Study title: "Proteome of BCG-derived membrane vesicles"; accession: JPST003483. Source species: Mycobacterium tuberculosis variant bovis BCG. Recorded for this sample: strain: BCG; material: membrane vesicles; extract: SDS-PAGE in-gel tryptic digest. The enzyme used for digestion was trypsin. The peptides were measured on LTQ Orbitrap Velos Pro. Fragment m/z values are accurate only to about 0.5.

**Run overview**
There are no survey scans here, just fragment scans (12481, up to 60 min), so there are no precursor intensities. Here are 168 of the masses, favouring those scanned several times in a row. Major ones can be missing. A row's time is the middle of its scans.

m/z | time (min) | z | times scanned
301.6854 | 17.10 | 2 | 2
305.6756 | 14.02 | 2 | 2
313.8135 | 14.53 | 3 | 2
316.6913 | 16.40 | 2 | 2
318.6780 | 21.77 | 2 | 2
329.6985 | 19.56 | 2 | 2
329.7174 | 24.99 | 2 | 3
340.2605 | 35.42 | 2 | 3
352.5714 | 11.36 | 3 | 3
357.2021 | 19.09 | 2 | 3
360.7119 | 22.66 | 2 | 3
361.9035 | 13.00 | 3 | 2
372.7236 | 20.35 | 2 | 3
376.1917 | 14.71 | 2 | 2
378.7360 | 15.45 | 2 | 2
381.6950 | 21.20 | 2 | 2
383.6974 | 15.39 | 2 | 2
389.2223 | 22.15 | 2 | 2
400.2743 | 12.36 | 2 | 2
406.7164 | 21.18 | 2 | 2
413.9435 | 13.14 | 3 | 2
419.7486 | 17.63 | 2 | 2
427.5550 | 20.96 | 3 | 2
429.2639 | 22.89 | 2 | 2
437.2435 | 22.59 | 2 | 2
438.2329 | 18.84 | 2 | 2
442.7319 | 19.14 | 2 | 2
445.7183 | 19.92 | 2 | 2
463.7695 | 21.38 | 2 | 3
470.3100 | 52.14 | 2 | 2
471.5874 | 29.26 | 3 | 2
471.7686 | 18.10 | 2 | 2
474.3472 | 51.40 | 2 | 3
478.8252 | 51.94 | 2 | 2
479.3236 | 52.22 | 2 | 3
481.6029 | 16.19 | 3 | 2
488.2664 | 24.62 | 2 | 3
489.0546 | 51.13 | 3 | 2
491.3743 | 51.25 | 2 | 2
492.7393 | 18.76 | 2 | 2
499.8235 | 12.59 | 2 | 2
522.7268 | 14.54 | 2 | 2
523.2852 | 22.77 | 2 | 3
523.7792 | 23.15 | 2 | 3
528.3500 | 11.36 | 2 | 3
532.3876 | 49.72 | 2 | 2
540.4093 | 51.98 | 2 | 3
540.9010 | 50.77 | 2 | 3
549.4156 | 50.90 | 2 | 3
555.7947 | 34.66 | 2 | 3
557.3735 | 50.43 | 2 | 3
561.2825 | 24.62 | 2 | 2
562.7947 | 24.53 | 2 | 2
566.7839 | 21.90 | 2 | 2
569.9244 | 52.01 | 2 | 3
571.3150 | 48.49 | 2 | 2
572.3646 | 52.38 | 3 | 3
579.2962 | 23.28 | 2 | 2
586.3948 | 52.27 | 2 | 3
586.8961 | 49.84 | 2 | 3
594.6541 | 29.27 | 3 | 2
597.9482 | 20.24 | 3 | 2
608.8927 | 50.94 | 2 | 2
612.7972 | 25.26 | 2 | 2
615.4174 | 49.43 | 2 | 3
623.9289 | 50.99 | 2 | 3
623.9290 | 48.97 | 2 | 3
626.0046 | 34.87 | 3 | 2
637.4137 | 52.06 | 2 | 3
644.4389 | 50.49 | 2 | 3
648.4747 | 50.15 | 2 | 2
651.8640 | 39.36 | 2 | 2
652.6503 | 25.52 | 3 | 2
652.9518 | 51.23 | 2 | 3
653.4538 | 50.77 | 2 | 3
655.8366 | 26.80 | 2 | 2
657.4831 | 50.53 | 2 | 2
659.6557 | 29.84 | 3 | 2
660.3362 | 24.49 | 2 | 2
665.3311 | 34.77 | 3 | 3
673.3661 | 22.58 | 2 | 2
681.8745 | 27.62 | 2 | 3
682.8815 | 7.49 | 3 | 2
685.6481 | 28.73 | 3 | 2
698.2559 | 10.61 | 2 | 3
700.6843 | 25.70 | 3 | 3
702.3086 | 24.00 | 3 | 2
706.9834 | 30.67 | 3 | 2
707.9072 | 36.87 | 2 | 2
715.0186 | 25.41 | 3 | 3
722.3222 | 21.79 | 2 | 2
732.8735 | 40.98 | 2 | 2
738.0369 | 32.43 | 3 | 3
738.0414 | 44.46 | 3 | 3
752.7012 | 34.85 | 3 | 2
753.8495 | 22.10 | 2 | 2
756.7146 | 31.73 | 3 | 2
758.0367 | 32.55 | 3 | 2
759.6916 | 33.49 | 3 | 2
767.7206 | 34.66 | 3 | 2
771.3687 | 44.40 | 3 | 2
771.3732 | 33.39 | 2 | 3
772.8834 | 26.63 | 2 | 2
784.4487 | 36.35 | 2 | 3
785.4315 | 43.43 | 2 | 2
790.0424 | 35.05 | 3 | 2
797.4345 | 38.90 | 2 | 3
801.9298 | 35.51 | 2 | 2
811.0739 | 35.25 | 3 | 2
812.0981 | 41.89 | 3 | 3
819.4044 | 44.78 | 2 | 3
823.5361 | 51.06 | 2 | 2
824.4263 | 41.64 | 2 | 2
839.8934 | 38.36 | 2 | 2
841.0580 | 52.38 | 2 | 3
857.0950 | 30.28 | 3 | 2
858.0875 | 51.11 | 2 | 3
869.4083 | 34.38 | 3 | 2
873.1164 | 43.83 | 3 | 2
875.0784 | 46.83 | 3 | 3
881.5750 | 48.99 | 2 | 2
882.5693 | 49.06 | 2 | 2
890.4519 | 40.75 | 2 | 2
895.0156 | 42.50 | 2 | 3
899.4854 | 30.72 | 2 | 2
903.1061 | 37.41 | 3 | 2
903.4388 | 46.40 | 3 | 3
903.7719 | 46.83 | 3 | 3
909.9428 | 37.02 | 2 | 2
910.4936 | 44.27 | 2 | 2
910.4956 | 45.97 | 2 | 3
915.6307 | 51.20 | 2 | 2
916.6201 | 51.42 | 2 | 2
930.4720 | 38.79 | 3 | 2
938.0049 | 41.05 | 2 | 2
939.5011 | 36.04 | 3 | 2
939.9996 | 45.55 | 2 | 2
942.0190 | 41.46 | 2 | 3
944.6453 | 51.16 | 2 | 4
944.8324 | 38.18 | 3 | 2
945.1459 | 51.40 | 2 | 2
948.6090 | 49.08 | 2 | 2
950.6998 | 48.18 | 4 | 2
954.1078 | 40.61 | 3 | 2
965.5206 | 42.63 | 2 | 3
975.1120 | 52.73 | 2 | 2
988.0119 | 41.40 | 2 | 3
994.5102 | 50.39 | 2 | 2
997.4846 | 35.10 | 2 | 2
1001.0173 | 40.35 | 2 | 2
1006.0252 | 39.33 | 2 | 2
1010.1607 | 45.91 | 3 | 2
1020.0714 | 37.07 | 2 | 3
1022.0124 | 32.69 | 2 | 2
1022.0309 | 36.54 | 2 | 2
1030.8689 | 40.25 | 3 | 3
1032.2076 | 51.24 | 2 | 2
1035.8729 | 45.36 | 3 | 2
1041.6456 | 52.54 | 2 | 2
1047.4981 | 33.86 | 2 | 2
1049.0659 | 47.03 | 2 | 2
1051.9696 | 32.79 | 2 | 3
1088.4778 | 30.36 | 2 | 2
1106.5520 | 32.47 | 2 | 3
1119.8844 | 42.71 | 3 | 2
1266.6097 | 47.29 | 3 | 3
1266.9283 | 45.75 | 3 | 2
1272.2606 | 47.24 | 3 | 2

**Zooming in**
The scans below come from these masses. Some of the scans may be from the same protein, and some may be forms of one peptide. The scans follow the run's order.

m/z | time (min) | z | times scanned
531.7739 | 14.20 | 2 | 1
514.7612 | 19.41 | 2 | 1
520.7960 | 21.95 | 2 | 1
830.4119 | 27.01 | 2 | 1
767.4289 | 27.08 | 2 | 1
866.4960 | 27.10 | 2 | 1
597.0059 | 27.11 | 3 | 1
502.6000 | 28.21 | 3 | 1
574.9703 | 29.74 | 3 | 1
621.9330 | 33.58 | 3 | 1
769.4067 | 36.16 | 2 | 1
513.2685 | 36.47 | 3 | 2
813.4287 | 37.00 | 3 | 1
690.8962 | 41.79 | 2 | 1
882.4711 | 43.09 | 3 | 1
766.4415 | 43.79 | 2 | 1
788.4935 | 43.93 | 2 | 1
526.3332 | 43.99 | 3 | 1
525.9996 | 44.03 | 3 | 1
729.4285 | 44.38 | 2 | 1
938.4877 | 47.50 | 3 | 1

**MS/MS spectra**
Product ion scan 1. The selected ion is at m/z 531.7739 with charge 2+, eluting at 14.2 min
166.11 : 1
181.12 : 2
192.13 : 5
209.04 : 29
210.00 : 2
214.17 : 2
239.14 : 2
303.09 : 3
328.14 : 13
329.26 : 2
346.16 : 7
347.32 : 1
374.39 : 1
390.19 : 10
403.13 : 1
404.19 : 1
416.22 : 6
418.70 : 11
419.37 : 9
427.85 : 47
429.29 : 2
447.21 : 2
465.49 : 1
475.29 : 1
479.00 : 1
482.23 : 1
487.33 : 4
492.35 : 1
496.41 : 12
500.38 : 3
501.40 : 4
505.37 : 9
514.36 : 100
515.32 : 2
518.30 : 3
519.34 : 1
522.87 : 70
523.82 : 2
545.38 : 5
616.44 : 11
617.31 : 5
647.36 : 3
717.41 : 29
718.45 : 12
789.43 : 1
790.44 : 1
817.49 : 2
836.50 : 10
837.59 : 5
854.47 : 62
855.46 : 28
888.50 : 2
Marked peaks: 181.12 a2 | 192.13 b2-NH3 | 209.04 b2 | 328.14 b3-H2O or y3-NH3 | 346.16 b3 | 416.22 y4 | 418.70 y8-H2O++ | 427.85 y8++ | 447.21 b4 | 487.33 y9-H2O++ | 496.41 y9++ | 500.38 b5-H2O | 518.30 b5 | 519.34 b5 isotope | 522.87 prec-H2O++ | 545.38 y5 | 616.44 y6 | 617.31 y6 isotope | 647.36 b6 | 717.41 y7 | 817.49 b8 | 836.50 y8-H2O | 854.47 y8 | 855.46 y8 isotope
Assignment: AHHTAEAVAR - 99%
Source protein: Probable esterase LipO (lipO, O06832)

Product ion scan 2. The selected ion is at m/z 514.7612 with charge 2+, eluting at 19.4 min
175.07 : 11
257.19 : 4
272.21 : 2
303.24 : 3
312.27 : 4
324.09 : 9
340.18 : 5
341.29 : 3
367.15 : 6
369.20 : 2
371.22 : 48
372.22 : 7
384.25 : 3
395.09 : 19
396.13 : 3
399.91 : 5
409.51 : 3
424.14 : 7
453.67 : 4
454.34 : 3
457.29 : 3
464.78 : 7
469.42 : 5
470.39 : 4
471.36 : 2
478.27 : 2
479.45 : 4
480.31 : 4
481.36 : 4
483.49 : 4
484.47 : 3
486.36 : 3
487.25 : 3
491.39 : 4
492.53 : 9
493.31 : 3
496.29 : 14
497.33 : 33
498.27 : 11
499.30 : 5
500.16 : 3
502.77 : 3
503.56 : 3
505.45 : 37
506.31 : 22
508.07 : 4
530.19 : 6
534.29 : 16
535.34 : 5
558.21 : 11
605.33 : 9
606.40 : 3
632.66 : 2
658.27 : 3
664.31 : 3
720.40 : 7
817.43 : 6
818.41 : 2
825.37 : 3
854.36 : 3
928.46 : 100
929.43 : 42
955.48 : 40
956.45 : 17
Marked peaks: nothing assigned
Assignment: unknown

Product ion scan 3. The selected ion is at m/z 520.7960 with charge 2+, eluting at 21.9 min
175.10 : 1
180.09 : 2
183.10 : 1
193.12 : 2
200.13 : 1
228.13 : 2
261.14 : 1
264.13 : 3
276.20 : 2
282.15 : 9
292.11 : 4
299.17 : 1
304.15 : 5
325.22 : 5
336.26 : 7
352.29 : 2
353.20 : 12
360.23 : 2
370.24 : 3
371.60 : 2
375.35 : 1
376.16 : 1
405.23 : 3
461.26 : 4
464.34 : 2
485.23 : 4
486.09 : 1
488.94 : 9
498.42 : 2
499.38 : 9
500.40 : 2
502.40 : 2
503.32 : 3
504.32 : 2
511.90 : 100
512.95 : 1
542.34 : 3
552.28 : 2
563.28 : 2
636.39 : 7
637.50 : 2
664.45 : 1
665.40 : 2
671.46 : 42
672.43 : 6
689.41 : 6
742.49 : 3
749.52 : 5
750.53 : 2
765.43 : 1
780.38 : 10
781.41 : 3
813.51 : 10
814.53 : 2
Marked peaks: 282.15 b3-NH3 | 336.26 y7++ | 353.20 b4-NH3 | 370.24 b4 | 461.26 y5 | 511.90 prec-H2O++ | 671.46 y7 | 672.43 y7 isotope | 742.49 y8 | 813.51 y9 | 814.53 y9 isotope
Assignment: QVAAPITGGAR - 99%
Source protein: ABC transporter permease (yehY, A0A045I5E1)

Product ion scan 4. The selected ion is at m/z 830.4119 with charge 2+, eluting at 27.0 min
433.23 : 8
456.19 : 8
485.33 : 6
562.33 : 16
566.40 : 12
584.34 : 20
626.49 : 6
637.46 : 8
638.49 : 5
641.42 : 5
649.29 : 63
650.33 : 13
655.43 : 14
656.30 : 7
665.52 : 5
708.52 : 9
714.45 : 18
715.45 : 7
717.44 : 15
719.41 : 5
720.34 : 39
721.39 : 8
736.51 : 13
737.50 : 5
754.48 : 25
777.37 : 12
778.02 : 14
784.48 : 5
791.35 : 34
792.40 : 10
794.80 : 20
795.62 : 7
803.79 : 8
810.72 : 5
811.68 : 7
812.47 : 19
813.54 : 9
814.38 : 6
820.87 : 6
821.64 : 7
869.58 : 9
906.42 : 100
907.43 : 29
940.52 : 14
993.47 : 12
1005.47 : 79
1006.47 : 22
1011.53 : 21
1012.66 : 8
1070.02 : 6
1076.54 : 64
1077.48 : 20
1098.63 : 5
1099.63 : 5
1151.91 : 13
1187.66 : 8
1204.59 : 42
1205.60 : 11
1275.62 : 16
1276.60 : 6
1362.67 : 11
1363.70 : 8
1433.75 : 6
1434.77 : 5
Marked peaks: 433.23 y3 | 456.19 b5 | 562.33 y4 | 566.40 b6-H2O | 584.34 b6 | 637.46 b7-H2O | 649.29 y5 | 650.33 y5 isotope | 655.43 b7 | 656.30 b7 isotope | 708.52 y14-H2O++ | 717.44 y14++ | 720.34 y6 | 721.39 y6 isotope | 736.51 b8-H2O | 754.48 b8 | 791.35 y7 | 792.40 y7 isotope | 821.64 prec-H2O++ | 869.58 b9 | 906.42 y8 | 907.43 y8 isotope | 940.52 b10 | 993.47 b11-H2O | 1005.47 y9 | 1006.47 y9 isotope | 1011.53 b11 | 1012.66 b11 isotope | 1076.54 y10 | 1077.48 y10 isotope | 1098.63 b12 | 1204.59 y11 | 1205.60 y11 isotope | 1275.62 y12 | 1276.60 y12 isotope | 1362.67 y13 | 1363.70 y13 isotope | 1433.75 y14 | 1434.77 y14 isotope
Assignment: LLASAQAVDAASEEER - 99%
Source protein: Uncharacterized protein Rv1318c (Rv1318c, P9WQ33)

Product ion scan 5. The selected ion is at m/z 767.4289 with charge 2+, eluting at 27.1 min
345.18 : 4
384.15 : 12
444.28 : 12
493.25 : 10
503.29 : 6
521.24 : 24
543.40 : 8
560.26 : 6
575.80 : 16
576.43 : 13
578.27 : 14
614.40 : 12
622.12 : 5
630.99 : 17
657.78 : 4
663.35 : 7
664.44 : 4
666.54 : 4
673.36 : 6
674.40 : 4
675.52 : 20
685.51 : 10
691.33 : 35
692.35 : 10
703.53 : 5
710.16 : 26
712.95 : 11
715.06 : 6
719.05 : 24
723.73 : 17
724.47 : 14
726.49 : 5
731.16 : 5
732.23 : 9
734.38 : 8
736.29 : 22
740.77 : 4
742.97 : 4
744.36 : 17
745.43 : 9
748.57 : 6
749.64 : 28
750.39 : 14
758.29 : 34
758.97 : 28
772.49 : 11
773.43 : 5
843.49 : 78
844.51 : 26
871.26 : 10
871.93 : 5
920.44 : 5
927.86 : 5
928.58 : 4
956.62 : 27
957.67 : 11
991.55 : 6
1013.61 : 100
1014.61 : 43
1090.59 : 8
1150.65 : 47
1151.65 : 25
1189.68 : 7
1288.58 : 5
Marked peaks: 345.18 y3 | 384.15 b4 | 444.28 y4 | 493.25 a5 | 503.29 b5-H2O | 521.24 b5 | 543.40 y5 | 560.26 b6-H2O | 575.80 y12++ | 578.27 b6 | 614.40 y6 | 630.99 y13-H2O++ | 663.35 a7 | 673.36 b7-H2O | 675.52 y14++ | 685.51 y7 | 691.33 b7 | 692.35 b7 isotope | 719.05 y15++ | 734.38 a8 | 744.36 b8-H2O | 745.43 b8-H2O isotope | 758.29 prec-H2O++ | 772.49 y8 | 773.43 y8 isotope | 843.49 y9 | 844.51 y9 isotope | 920.44 b10 | 956.62 y10 | 957.67 y10 isotope | 991.55 b11 | 1013.61 y11 | 1014.61 y11 isotope | 1090.59 b12 | 1150.65 y12 | 1151.65 y12 isotope | 1189.68 b13 | 1288.58 b14
Assignment: PSAQHGIASAAVVVAR - 99%
Source protein: Triacylglyceride transporter Rv1410c (Rv1410c, P9WJY3)

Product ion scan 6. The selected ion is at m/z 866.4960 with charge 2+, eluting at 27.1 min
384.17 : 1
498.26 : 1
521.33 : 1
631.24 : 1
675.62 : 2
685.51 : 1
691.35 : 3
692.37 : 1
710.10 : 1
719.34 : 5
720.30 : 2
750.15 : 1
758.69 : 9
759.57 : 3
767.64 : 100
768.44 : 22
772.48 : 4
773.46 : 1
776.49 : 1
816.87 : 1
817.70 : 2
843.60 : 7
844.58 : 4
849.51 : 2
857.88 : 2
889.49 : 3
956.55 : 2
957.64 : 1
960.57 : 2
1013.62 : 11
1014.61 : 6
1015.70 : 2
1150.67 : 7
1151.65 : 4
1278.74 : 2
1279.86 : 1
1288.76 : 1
Relative to scan 5, this peptide measures about 198.13 Da heavier. Recurring here: that scan's y8, y9, y10, y11, y12 and y14++. Shifted by that mass: scan 5's b5 to 719.34 (b7 here), b7 to 889.49 (b9 here).
Marked peaks: 675.62 y14++ | 691.35 a7 | 719.34 b7 | 720.30 b7 isotope | 758.69 y16-H2O++ | 767.64 y16++ | 772.48 y8 | 773.46 y8 isotope | 843.60 y9 | 844.58 y9 isotope | 889.49 b9 | 956.55 y10 | 957.64 y10 isotope | 960.57 b10 | 1013.62 y11 | 1014.61 y11 isotope | 1150.67 y12 | 1151.65 y12 isotope | 1278.74 y13 | 1279.86 y13 isotope
Assignment: VVPSAQHGIASAAVVVAR - 99%
Source protein: Triacylglyceride transporter Rv1410c (Rv1410c, P9WJY3)

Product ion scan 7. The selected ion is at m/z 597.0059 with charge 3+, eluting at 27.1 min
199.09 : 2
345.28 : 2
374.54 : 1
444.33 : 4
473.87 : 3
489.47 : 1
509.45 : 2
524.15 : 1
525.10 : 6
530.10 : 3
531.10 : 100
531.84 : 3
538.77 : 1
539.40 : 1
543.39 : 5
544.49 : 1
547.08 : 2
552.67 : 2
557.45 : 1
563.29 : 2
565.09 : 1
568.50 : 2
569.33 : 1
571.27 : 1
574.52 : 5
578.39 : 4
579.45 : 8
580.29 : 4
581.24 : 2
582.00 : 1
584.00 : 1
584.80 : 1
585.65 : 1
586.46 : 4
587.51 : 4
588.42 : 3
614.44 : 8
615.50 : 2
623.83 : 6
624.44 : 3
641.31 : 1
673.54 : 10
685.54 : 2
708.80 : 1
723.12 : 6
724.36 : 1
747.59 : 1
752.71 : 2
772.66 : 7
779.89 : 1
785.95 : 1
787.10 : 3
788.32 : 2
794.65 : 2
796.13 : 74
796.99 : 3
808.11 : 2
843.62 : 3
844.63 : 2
Relative to scan 5, this peptide measures about 255.15 Da heavier. The peaks in common include scan 5's y3, y4, y5, y6 and y9.
Marked peaks: 345.28 y3 | 444.33 y4 | 473.87 b9++ | 531.10 y16+++ | 543.39 y5 | 544.49 y5 isotope | 614.44 y6 | 615.50 y6 isotope | 623.83 b13++ | 673.54 b14++ | 723.12 b15++ | 796.13 y16++ | 808.11 b17++ | 843.62 y9 | 844.63 y9 isotope
Assignment: VVPSAQH(+57.02)GIASAAVVVAR - 70%
Source protein: Triacylglyceride transporter Rv1410c (Rv1410c, P9WJY3), if the peptide is right

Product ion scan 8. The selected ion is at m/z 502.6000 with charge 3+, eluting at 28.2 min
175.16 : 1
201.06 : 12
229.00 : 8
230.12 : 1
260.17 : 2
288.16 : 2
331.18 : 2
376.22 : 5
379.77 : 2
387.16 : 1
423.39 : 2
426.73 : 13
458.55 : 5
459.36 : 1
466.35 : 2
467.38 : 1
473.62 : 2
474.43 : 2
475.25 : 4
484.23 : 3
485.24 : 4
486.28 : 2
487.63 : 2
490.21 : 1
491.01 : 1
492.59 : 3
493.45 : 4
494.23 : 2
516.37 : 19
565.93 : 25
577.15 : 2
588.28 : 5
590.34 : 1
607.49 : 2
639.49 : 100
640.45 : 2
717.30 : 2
Marked peaks: 201.06 a2 | 229.00 b2 | 376.22 b3 | 426.73 y11+++ | 475.25 b4 | 516.37 y9++ | 565.93 y10++ | 639.49 y11++
Assignment: DIFVDASPIHHVR - 99%
Source protein: Probable esterase LipO (lipO, O06832)

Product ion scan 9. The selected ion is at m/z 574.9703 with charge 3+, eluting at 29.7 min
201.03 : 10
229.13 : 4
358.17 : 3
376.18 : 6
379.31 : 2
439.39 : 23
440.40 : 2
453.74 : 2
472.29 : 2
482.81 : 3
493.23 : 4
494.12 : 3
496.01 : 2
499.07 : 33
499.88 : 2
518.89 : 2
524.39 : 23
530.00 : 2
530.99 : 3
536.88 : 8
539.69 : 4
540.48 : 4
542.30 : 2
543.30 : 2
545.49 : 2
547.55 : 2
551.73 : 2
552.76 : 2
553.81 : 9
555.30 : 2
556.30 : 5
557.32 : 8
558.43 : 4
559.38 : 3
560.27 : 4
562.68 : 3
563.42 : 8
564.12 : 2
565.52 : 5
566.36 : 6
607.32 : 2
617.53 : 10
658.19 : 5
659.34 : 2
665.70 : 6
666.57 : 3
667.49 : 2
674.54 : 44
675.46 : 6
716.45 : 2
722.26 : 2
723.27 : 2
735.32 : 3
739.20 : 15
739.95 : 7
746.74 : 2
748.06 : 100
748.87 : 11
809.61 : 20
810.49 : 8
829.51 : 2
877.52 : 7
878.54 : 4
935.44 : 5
Marked peaks: 201.03 a2 | 229.13 b2 | 376.18 b3 | 439.39 y7++ | 496.01 y8++ | 499.07 y13+++ | 524.39 y9++ | 560.27 b5-NH3 | 617.53 y11++ | 674.54 y12++ | 739.20 y13-H2O++ | 748.06 y13++ | 877.52 y7 | 878.54 y7 isotope
Assignment: DIM(+15.99)NSVGIPINQLHR - 99%
Source protein: Triacylglyceride transporter Rv1410c (Rv1410c, P9WJY3)

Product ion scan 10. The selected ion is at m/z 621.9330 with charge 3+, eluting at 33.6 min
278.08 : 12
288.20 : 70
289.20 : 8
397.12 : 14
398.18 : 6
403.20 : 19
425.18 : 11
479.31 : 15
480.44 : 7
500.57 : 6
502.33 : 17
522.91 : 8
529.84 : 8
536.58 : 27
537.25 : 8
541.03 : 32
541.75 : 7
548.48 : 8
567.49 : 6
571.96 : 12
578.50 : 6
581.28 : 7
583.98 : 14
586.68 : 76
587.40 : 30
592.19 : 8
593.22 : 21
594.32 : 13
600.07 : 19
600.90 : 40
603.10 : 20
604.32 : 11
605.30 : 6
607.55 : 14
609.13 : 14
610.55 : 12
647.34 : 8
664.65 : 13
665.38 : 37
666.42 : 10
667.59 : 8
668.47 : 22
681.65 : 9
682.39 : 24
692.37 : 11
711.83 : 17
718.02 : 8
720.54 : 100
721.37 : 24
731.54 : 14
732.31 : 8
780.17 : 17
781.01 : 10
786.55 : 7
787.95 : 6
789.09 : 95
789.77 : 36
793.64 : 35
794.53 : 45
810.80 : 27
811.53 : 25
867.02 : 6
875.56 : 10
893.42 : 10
Marked peaks: nothing assigned
Assignment: unassigned

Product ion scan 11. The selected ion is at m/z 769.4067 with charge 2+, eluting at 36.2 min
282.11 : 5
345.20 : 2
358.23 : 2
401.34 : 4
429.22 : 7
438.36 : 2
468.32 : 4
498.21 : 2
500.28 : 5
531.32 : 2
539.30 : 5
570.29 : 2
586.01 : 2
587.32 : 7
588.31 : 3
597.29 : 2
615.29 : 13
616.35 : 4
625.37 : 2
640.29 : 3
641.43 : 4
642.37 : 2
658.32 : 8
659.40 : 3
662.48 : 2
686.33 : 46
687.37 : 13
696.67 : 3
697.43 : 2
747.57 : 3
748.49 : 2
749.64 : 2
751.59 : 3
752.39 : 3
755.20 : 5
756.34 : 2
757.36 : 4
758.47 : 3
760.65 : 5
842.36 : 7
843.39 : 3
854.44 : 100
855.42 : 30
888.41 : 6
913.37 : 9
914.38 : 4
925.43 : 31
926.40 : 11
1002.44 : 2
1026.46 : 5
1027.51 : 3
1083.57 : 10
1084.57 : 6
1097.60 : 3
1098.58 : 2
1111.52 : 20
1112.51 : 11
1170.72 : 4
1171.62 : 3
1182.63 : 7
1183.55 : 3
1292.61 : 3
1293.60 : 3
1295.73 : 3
Marked peaks: 498.21 y4 | 625.37 b6 | 640.29 y6 | 662.48 y13++ | 755.20 y7 | 756.34 y7 isotope | 842.36 y8 | 843.39 y8 isotope | 913.37 y9 | 914.38 y9 isotope | 1026.46 y10 | 1027.51 y10 isotope | 1097.60 y11 | 1098.58 y11 isotope | 1292.61 b13 | 1293.60 b13 isotope
Assignment: VDLLALASDAAHDAR - 90%
Source protein: histidine kinase (phoR, A0A045JAU5)

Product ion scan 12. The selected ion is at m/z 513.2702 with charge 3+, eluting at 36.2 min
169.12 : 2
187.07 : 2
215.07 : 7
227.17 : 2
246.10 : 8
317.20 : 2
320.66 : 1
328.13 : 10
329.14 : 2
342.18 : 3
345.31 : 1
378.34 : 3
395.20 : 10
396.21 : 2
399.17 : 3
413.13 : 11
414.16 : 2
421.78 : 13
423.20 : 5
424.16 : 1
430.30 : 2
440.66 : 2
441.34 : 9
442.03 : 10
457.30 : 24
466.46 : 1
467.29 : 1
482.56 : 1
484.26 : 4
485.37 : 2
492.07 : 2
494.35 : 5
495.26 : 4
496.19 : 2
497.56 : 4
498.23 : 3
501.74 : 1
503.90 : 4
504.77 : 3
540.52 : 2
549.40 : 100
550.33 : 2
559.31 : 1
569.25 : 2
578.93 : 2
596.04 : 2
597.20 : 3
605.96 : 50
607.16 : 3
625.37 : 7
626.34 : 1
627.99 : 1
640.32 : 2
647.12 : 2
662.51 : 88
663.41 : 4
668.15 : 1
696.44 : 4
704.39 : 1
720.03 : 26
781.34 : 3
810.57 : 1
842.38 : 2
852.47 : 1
The same neutral mass as scan 11, at another charge and at about the same time. Shared peaks include scan 11's b6, y4, y6 and y13++.
Marked peaks: 215.07 b2 | 246.10 y2 | 328.13 b3 | 378.34 y7++ | 421.78 y8++ | 423.20 b4-H2O | 424.16 b4-H2O isotope | 441.34 b4 | 442.03 y13+++ | 457.30 y9++ | 484.26 a5 | 494.35 b5-H2O | 498.23 y4 | 549.40 y11++ | 569.25 y5 | 605.96 y12++ | 625.37 b6 | 626.34 b6 isotope | 640.32 y6 | 662.51 y13++ | 696.44 b7 | 720.03 y14++
Assignment: VDLLALASDAAHDAR - 99%
Source protein: histidine kinase (phoR, A0A045JAU5)

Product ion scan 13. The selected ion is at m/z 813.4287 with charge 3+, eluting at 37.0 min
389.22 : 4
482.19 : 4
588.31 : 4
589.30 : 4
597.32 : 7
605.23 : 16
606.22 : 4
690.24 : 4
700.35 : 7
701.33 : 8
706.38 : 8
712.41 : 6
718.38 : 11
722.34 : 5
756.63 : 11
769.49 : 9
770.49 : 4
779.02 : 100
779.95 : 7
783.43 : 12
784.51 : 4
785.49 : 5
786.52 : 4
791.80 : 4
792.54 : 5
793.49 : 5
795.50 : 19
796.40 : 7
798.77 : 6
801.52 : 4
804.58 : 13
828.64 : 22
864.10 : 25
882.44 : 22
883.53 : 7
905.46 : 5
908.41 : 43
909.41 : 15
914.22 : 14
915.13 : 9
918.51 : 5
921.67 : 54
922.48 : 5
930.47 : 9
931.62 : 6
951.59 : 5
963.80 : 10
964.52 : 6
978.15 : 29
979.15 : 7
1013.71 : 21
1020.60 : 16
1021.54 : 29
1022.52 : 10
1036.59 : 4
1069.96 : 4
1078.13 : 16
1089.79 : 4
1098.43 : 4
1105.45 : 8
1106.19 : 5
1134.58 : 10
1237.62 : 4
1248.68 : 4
Marked peaks: 482.19 y4 | 597.32 b6 | 712.41 b7 | 779.02 y15++ | 783.43 b8 | 784.51 b8 isotope | 828.64 y16++ | 864.10 y17++ | 882.44 b9 | 883.53 b9 isotope | 921.67 y18++ | 978.15 y19++ | 1013.71 y20++ | 1078.13 y21++ | 1134.58 y22++
Assignment: AVLEALDAVPAQVHDAATAIGYSR - 99%
Source protein: ABC transporter permease (yehY, A0A045I5E1)

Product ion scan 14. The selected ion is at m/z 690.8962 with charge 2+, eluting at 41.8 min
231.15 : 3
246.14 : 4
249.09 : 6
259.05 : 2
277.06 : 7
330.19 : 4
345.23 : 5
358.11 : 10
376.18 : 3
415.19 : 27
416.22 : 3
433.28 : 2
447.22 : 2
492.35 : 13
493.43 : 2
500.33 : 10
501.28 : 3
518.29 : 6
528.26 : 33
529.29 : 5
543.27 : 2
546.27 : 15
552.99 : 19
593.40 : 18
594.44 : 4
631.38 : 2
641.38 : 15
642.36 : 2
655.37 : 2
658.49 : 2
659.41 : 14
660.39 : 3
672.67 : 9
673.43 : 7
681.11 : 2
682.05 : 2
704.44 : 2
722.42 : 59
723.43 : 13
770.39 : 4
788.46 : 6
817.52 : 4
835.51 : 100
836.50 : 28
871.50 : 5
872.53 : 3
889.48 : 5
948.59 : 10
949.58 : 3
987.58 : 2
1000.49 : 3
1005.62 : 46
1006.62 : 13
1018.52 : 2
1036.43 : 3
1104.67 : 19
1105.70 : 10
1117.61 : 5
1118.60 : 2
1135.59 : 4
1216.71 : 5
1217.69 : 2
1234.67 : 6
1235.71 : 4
Marked peaks: 246.14 y2 | 249.09 a2 | 259.05 b2-H2O | 277.06 b2 | 345.23 y3 | 358.11 b3-H2O | 376.18 b3 | 415.19 b4-H2O | 433.28 b4 | 492.35 y4 | 493.43 y4 isotope | 518.29 a5 | 528.26 b5-H2O | 546.27 b5 | 552.99 y10++ | 593.40 y5 | 594.44 y5 isotope | 631.38 a6 | 641.38 b6-H2O | 659.41 b6 | 660.39 b6 isotope | 704.44 y6-H2O | 722.42 y6 | 723.43 y6 isotope | 770.39 b7-H2O | 788.46 b7 | 817.52 y7-H2O | 835.51 y7 | 836.50 y7 isotope | 871.50 b8-H2O | 872.53 b8-H2O isotope | 889.48 b8 | 948.59 y8 | 949.58 y8 isotope | 987.58 y9-H2O | 1005.62 y9 | 1006.62 y9 isotope | 1018.52 b9-H2O | 1036.43 b9 | 1104.67 y10 | 1105.70 y10 isotope | 1117.61 b10-H2O | 1118.60 b10-H2O isotope | 1135.59 b10 | 1216.71 b11-H2O | 1234.67 b11 | 1235.71 b11 isotope
Assignment: EFVGLLETFVVK - 99%
Source protein: Probable esterase LipO (lipO, O06832)

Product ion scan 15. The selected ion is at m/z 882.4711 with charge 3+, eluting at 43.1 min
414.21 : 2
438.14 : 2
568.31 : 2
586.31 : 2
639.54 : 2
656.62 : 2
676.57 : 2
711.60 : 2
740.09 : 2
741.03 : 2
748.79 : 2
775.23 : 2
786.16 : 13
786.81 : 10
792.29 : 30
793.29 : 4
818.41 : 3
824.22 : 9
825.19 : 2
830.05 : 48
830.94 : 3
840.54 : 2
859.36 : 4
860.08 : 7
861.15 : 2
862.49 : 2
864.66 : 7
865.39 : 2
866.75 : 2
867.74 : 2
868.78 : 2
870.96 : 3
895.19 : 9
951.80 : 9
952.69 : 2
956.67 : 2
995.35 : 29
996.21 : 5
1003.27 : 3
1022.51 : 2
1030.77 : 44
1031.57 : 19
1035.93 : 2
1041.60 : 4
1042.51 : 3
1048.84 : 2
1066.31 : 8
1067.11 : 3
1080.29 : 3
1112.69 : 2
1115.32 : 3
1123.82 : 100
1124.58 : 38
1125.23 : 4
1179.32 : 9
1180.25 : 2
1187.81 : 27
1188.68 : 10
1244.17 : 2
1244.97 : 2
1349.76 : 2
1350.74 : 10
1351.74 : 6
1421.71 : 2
Marked peaks: 568.31 b6-H2O | 586.31 b6 | 786.16 y7 or y23-H2O+++ | 792.29 y23+++ | 824.22 y24-H2O+++ or y24-NH3+++ | 830.05 y24+++ | 859.36 y16++ | 895.19 y17++ | 951.80 y18++ | 995.35 y19++ | 1030.77 y20++ | 1066.31 y21++ | 1123.82 y22++ | 1187.81 y23++
Assignment: SALQN(+0.98)AASIAGLFLTTEAVVADKPEK - 80%
Source protein: Chaperonin GroEL 2 (groEL2, P9WPE7), if the peptide is right

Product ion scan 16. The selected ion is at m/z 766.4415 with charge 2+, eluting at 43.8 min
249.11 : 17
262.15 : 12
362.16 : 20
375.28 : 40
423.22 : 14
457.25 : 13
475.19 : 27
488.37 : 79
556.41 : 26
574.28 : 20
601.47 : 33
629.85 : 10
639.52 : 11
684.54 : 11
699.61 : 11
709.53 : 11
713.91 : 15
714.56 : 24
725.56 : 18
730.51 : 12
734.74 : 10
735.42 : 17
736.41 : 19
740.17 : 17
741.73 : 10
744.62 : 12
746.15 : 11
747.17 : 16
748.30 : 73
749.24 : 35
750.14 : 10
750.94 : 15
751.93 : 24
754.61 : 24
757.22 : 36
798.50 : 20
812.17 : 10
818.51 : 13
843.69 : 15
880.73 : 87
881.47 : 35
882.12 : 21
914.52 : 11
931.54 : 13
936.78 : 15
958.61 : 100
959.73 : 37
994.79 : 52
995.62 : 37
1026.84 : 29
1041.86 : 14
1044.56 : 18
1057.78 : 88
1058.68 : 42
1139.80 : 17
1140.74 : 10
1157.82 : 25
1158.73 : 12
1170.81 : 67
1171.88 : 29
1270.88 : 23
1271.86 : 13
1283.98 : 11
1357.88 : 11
Marked peaks: 249.11 b2 | 262.15 y2 | 362.16 b3 | 375.28 y3 | 457.25 b4-H2O | 475.19 b4 | 488.37 y4 | 556.41 b5-H2O | 574.28 b5 | 601.47 y5 | 714.56 y6 | 757.22 prec-H2O++ | 818.51 b7 | 843.69 y7 | 931.54 b8 | 958.61 y8 | 959.73 y8 isotope | 1044.56 b9 | 1057.78 y9 | 1058.68 y9 isotope | 1157.82 b10 | 1158.73 b10 isotope | 1170.81 y10 | 1171.88 y10 isotope | 1270.88 b11 | 1271.86 b11 isotope | 1283.98 y11 | 1357.88 b12
Assignment: M(+15.99)TLLVDELLLLSR - 99%
Source protein: Sensor histidine kinase TrcS (trcS, P96368)

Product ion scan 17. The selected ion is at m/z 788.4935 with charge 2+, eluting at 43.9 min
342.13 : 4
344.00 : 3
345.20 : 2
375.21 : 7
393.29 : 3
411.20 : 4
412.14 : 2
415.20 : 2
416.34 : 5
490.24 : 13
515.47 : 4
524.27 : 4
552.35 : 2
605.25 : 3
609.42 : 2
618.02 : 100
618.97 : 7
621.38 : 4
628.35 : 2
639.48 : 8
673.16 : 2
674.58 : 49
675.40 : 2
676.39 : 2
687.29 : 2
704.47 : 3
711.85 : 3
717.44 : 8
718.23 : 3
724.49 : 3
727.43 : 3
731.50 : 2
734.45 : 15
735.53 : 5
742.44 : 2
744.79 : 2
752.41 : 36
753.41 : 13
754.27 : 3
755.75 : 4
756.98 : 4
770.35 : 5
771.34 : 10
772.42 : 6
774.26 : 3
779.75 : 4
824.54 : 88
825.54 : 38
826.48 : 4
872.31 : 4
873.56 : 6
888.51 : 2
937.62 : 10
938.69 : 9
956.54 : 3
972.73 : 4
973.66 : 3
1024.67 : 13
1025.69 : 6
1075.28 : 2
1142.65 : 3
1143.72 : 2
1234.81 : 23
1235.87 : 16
Marked peaks: 342.13 b3 | 345.20 y3 | 411.20 a4 | 416.34 y4 | 515.47 y5 | 524.27 a5 | 552.35 b5 | 618.02 y12++ | 621.38 b6-H2O | 628.35 y6 | 639.48 b6 | 674.58 y13++ | 724.49 a7 | 727.43 y7 | 734.45 b7-H2O | 735.53 b7-H2O isotope | 752.41 b7 | 753.41 b7 isotope | 824.54 y8 | 825.54 y8 isotope | 937.62 y9 | 1024.67 y10 | 1025.69 y10 isotope | 1142.65 b11-H2O | 1143.72 b11-H2O isotope | 1234.81 y12 | 1235.87 y12 isotope
Assignment: VELPLSIPVLVAGLR - 99%
Source protein: ABC transporter permease (yehY, A0A045I5E1)

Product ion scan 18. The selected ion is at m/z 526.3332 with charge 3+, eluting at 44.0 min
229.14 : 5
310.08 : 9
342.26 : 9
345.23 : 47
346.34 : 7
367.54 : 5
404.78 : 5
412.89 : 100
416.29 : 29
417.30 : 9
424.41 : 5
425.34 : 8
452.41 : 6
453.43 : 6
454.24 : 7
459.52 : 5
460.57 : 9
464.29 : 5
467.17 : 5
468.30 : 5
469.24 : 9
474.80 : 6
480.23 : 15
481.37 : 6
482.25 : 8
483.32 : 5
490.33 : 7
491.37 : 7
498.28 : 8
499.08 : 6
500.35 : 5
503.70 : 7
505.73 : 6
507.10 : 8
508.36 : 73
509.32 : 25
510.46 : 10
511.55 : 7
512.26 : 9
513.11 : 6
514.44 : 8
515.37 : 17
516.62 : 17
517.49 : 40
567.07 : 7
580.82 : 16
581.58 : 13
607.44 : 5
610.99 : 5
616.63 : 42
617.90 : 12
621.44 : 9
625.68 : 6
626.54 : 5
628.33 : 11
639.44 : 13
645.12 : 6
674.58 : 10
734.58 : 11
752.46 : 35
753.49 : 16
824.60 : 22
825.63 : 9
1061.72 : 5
Marked peaks: 229.14 b2 | 342.26 b3 | 345.23 y3 | 412.89 y8++ | 416.29 y4 | 417.30 y4 isotope | 425.34 b8++ | 469.24 y9++ | 474.80 b9++ | 498.28 y5-NH3 | 515.37 y5 | 580.82 b11++ | 607.44 b12-H2O++ | 616.63 b12++ | 617.90 y12++ | 621.44 b6-H2O | 628.33 y6 | 639.44 b6 | 645.12 b13++ | 674.58 y13++ | 752.46 b7 | 753.49 b7 isotope | 824.60 y8 | 825.63 y8 isotope | 1061.72 b10
Assignment: VELPLSIPVLVAGLR as its M+1 isotope - 99%
Source protein: ABC transporter permease (yehY, A0A045I5E1)

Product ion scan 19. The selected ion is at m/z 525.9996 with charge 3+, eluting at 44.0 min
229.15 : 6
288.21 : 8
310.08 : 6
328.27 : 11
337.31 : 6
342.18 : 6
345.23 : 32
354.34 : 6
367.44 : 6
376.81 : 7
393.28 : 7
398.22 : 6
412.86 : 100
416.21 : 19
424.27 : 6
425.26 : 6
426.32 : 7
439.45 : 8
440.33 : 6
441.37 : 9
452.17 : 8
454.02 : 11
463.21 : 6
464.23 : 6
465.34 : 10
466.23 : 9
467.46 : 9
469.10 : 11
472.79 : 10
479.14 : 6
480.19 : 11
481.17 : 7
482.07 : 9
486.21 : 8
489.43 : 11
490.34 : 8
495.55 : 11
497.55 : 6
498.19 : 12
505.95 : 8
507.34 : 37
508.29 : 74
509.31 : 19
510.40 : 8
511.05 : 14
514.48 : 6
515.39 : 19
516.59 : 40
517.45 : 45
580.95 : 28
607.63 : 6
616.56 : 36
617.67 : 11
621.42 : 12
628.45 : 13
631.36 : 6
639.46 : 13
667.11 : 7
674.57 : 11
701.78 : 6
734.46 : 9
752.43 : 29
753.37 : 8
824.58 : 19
Same neutral mass as scan 17, at another charge and at about the same time. Recurring here: that scan's b6, b7, y3, y4, y5, y6, y8 and y13++.
Marked peaks: 229.15 b2 | 288.21 y2 | 328.27 y3-NH3 | 342.18 b3 | 345.23 y3 | 376.81 b7++ | 412.86 y8++ | 416.21 y4 | 425.26 b8++ | 515.39 y5 | 580.95 b11++ | 616.56 b12++ | 621.42 b6-H2O | 628.45 y6 | 639.46 b6 | 674.57 y13++ | 734.46 b7-H2O | 752.43 b7 | 753.37 b7 isotope | 824.58 y8
Assignment: VELPLSIPVLVAGLR - 99%
Source protein: ABC transporter permease (yehY, A0A045I5E1)

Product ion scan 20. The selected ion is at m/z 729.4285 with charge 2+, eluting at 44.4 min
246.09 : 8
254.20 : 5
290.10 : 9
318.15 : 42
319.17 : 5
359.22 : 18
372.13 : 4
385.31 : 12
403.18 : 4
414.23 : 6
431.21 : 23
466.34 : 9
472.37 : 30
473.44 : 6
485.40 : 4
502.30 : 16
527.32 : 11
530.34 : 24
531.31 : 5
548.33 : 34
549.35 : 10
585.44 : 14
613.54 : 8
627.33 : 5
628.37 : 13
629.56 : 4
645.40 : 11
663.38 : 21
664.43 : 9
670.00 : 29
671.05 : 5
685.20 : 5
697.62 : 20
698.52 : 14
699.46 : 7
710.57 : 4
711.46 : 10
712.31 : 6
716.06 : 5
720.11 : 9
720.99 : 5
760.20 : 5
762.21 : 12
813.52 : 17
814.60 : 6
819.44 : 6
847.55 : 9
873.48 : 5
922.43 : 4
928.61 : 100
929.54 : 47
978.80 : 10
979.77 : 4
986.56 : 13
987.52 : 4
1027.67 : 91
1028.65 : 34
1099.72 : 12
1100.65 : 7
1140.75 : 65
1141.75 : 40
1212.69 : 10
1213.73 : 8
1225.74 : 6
Marked peaks: 246.09 y2 | 290.10 a3 | 318.15 b3 | 359.22 y3 | 403.18 a4 | 414.23 b4-NH3 | 431.21 b4 | 472.37 y4 | 473.44 y4 isotope | 502.30 a5 | 530.34 b5 | 531.31 b5 isotope | 585.44 y5 | 627.33 b6-H2O | 645.40 b6 | 698.52 y6 | 699.46 y6 isotope | 813.52 y7 | 814.60 y7 isotope | 873.48 b8 | 928.61 y8 | 929.54 y8 isotope | 986.56 b9 | 987.52 b9 isotope | 1027.67 y9 | 1028.65 y9 isotope | 1099.72 b10 | 1100.65 b10 isotope | 1140.75 y10 | 1141.75 y10 isotope | 1212.69 b11 | 1213.73 b11 isotope
Assignment: M(+15.99)GLLVDDLLLLAR - 99%
Source protein: histidine kinase (phoR, A0A045JAU5)

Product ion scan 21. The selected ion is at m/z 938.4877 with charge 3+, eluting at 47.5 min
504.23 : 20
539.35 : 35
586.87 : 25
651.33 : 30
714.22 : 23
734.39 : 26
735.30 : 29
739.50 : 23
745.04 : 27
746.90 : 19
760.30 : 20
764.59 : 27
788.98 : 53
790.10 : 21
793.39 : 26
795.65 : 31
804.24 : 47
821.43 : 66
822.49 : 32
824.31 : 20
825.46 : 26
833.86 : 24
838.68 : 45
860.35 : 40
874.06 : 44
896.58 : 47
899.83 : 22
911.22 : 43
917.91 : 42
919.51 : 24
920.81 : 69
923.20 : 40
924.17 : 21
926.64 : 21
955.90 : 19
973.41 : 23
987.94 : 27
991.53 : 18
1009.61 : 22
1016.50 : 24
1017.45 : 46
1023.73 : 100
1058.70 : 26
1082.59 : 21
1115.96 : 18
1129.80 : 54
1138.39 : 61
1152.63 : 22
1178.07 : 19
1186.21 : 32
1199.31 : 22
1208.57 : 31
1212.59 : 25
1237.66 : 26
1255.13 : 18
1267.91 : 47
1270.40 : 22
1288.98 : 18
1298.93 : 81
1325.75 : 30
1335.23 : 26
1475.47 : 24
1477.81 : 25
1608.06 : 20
Marked peaks: 504.23 y5 | 539.35 b6 | 651.33 y6 | 739.50 b15++ | 764.59 y7 | 788.98 b16++ | 821.43 y8 | 825.46 y16++ | 838.68 b17++ | 991.53 y10-H2O | 1009.61 y10 | 1016.50 b21-H2O++ | 1138.39 y11 or y22++ | 1237.66 y12 | 1298.93 b26++ | 1477.81 b15
Assignment: EGPAALPWGDLGVDVVVESTGLFTNAAK - 90%
Source protein: Glyceraldehyde-3-phosphate dehydrogenase (gap, P9WN83)

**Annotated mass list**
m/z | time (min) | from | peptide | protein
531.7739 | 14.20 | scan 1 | AHHTAEAVAR | lipO
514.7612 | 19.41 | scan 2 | unknown | -
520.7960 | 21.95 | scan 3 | QVAAPITGGAR | yehY
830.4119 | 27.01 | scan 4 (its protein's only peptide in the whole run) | LLASAQAVDAASEEER | Rv1318c (rests on one peptide)
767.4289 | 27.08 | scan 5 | PSAQHGIASAAVVVAR | Rv1410c
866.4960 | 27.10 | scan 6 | VVPSAQHGIASAAVVVAR | Rv1410c
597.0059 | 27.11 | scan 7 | VVPSAQH(+57.02)GIASAAVVVAR (uncertain) | Rv1410c, if the peptide is right
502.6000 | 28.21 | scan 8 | DIFVDASPIHHVR | lipO
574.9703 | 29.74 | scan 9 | DIM(+15.99)NSVGIPINQLHR | Rv1410c
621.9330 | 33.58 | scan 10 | unknown | -
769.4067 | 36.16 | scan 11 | VDLLALASDAAHDAR | phoR
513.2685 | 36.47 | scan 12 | VDLLALASDAAHDAR | phoR
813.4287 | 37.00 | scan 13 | AVLEALDAVPAQVHDAATAIGYSR | yehY
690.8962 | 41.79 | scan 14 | EFVGLLETFVVK | lipO
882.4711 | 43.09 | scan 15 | SALQN(+0.98)AASIAGLFLTTEAVVADKPEK (uncertain) | groEL2, if the peptide is right
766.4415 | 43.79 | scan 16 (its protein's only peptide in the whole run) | M(+15.99)TLLVDELLLLSR | trcS (rests on one peptide)
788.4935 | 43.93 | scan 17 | VELPLSIPVLVAGLR | yehY
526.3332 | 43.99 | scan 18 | VELPLSIPVLVAGLR as its M+1 isotope | yehY
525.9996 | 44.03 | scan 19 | VELPLSIPVLVAGLR | yehY
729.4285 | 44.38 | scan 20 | M(+15.99)GLLVDDLLLLAR | phoR
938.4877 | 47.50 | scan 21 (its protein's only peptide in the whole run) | EGPAALPWGDLGVDVVVESTGLFTNAAK | gap (rests on one peptide)

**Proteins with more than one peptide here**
- Scans 1, 8 and 14: 3 peptides of Probable esterase LipO (lipO, O06832). These scans cover residues 310-321, 329-341 and 398-407 of its 420 residues.
- Scans 3, 13, 17, 18 and 19: 3 peptides of ABC transporter permease (yehY, A0A045I5E1). These scans cover residues 98-121, 128-142 and 219-229 of its 229 residues.
- Scans 5, 6 and 9: 3 peptides of Triacylglyceride transporter Rv1410c (Rv1410c, P9WJY3). These scans cover residues 32-46 and 400-417 of its 518 residues. Scan 7 may belong here too.
- Scans 11, 12 and 20: 2 peptides of histidine kinase (phoR, A0A045JAU5). These scans cover residues 297-309 and 321-335 of its 485 residues.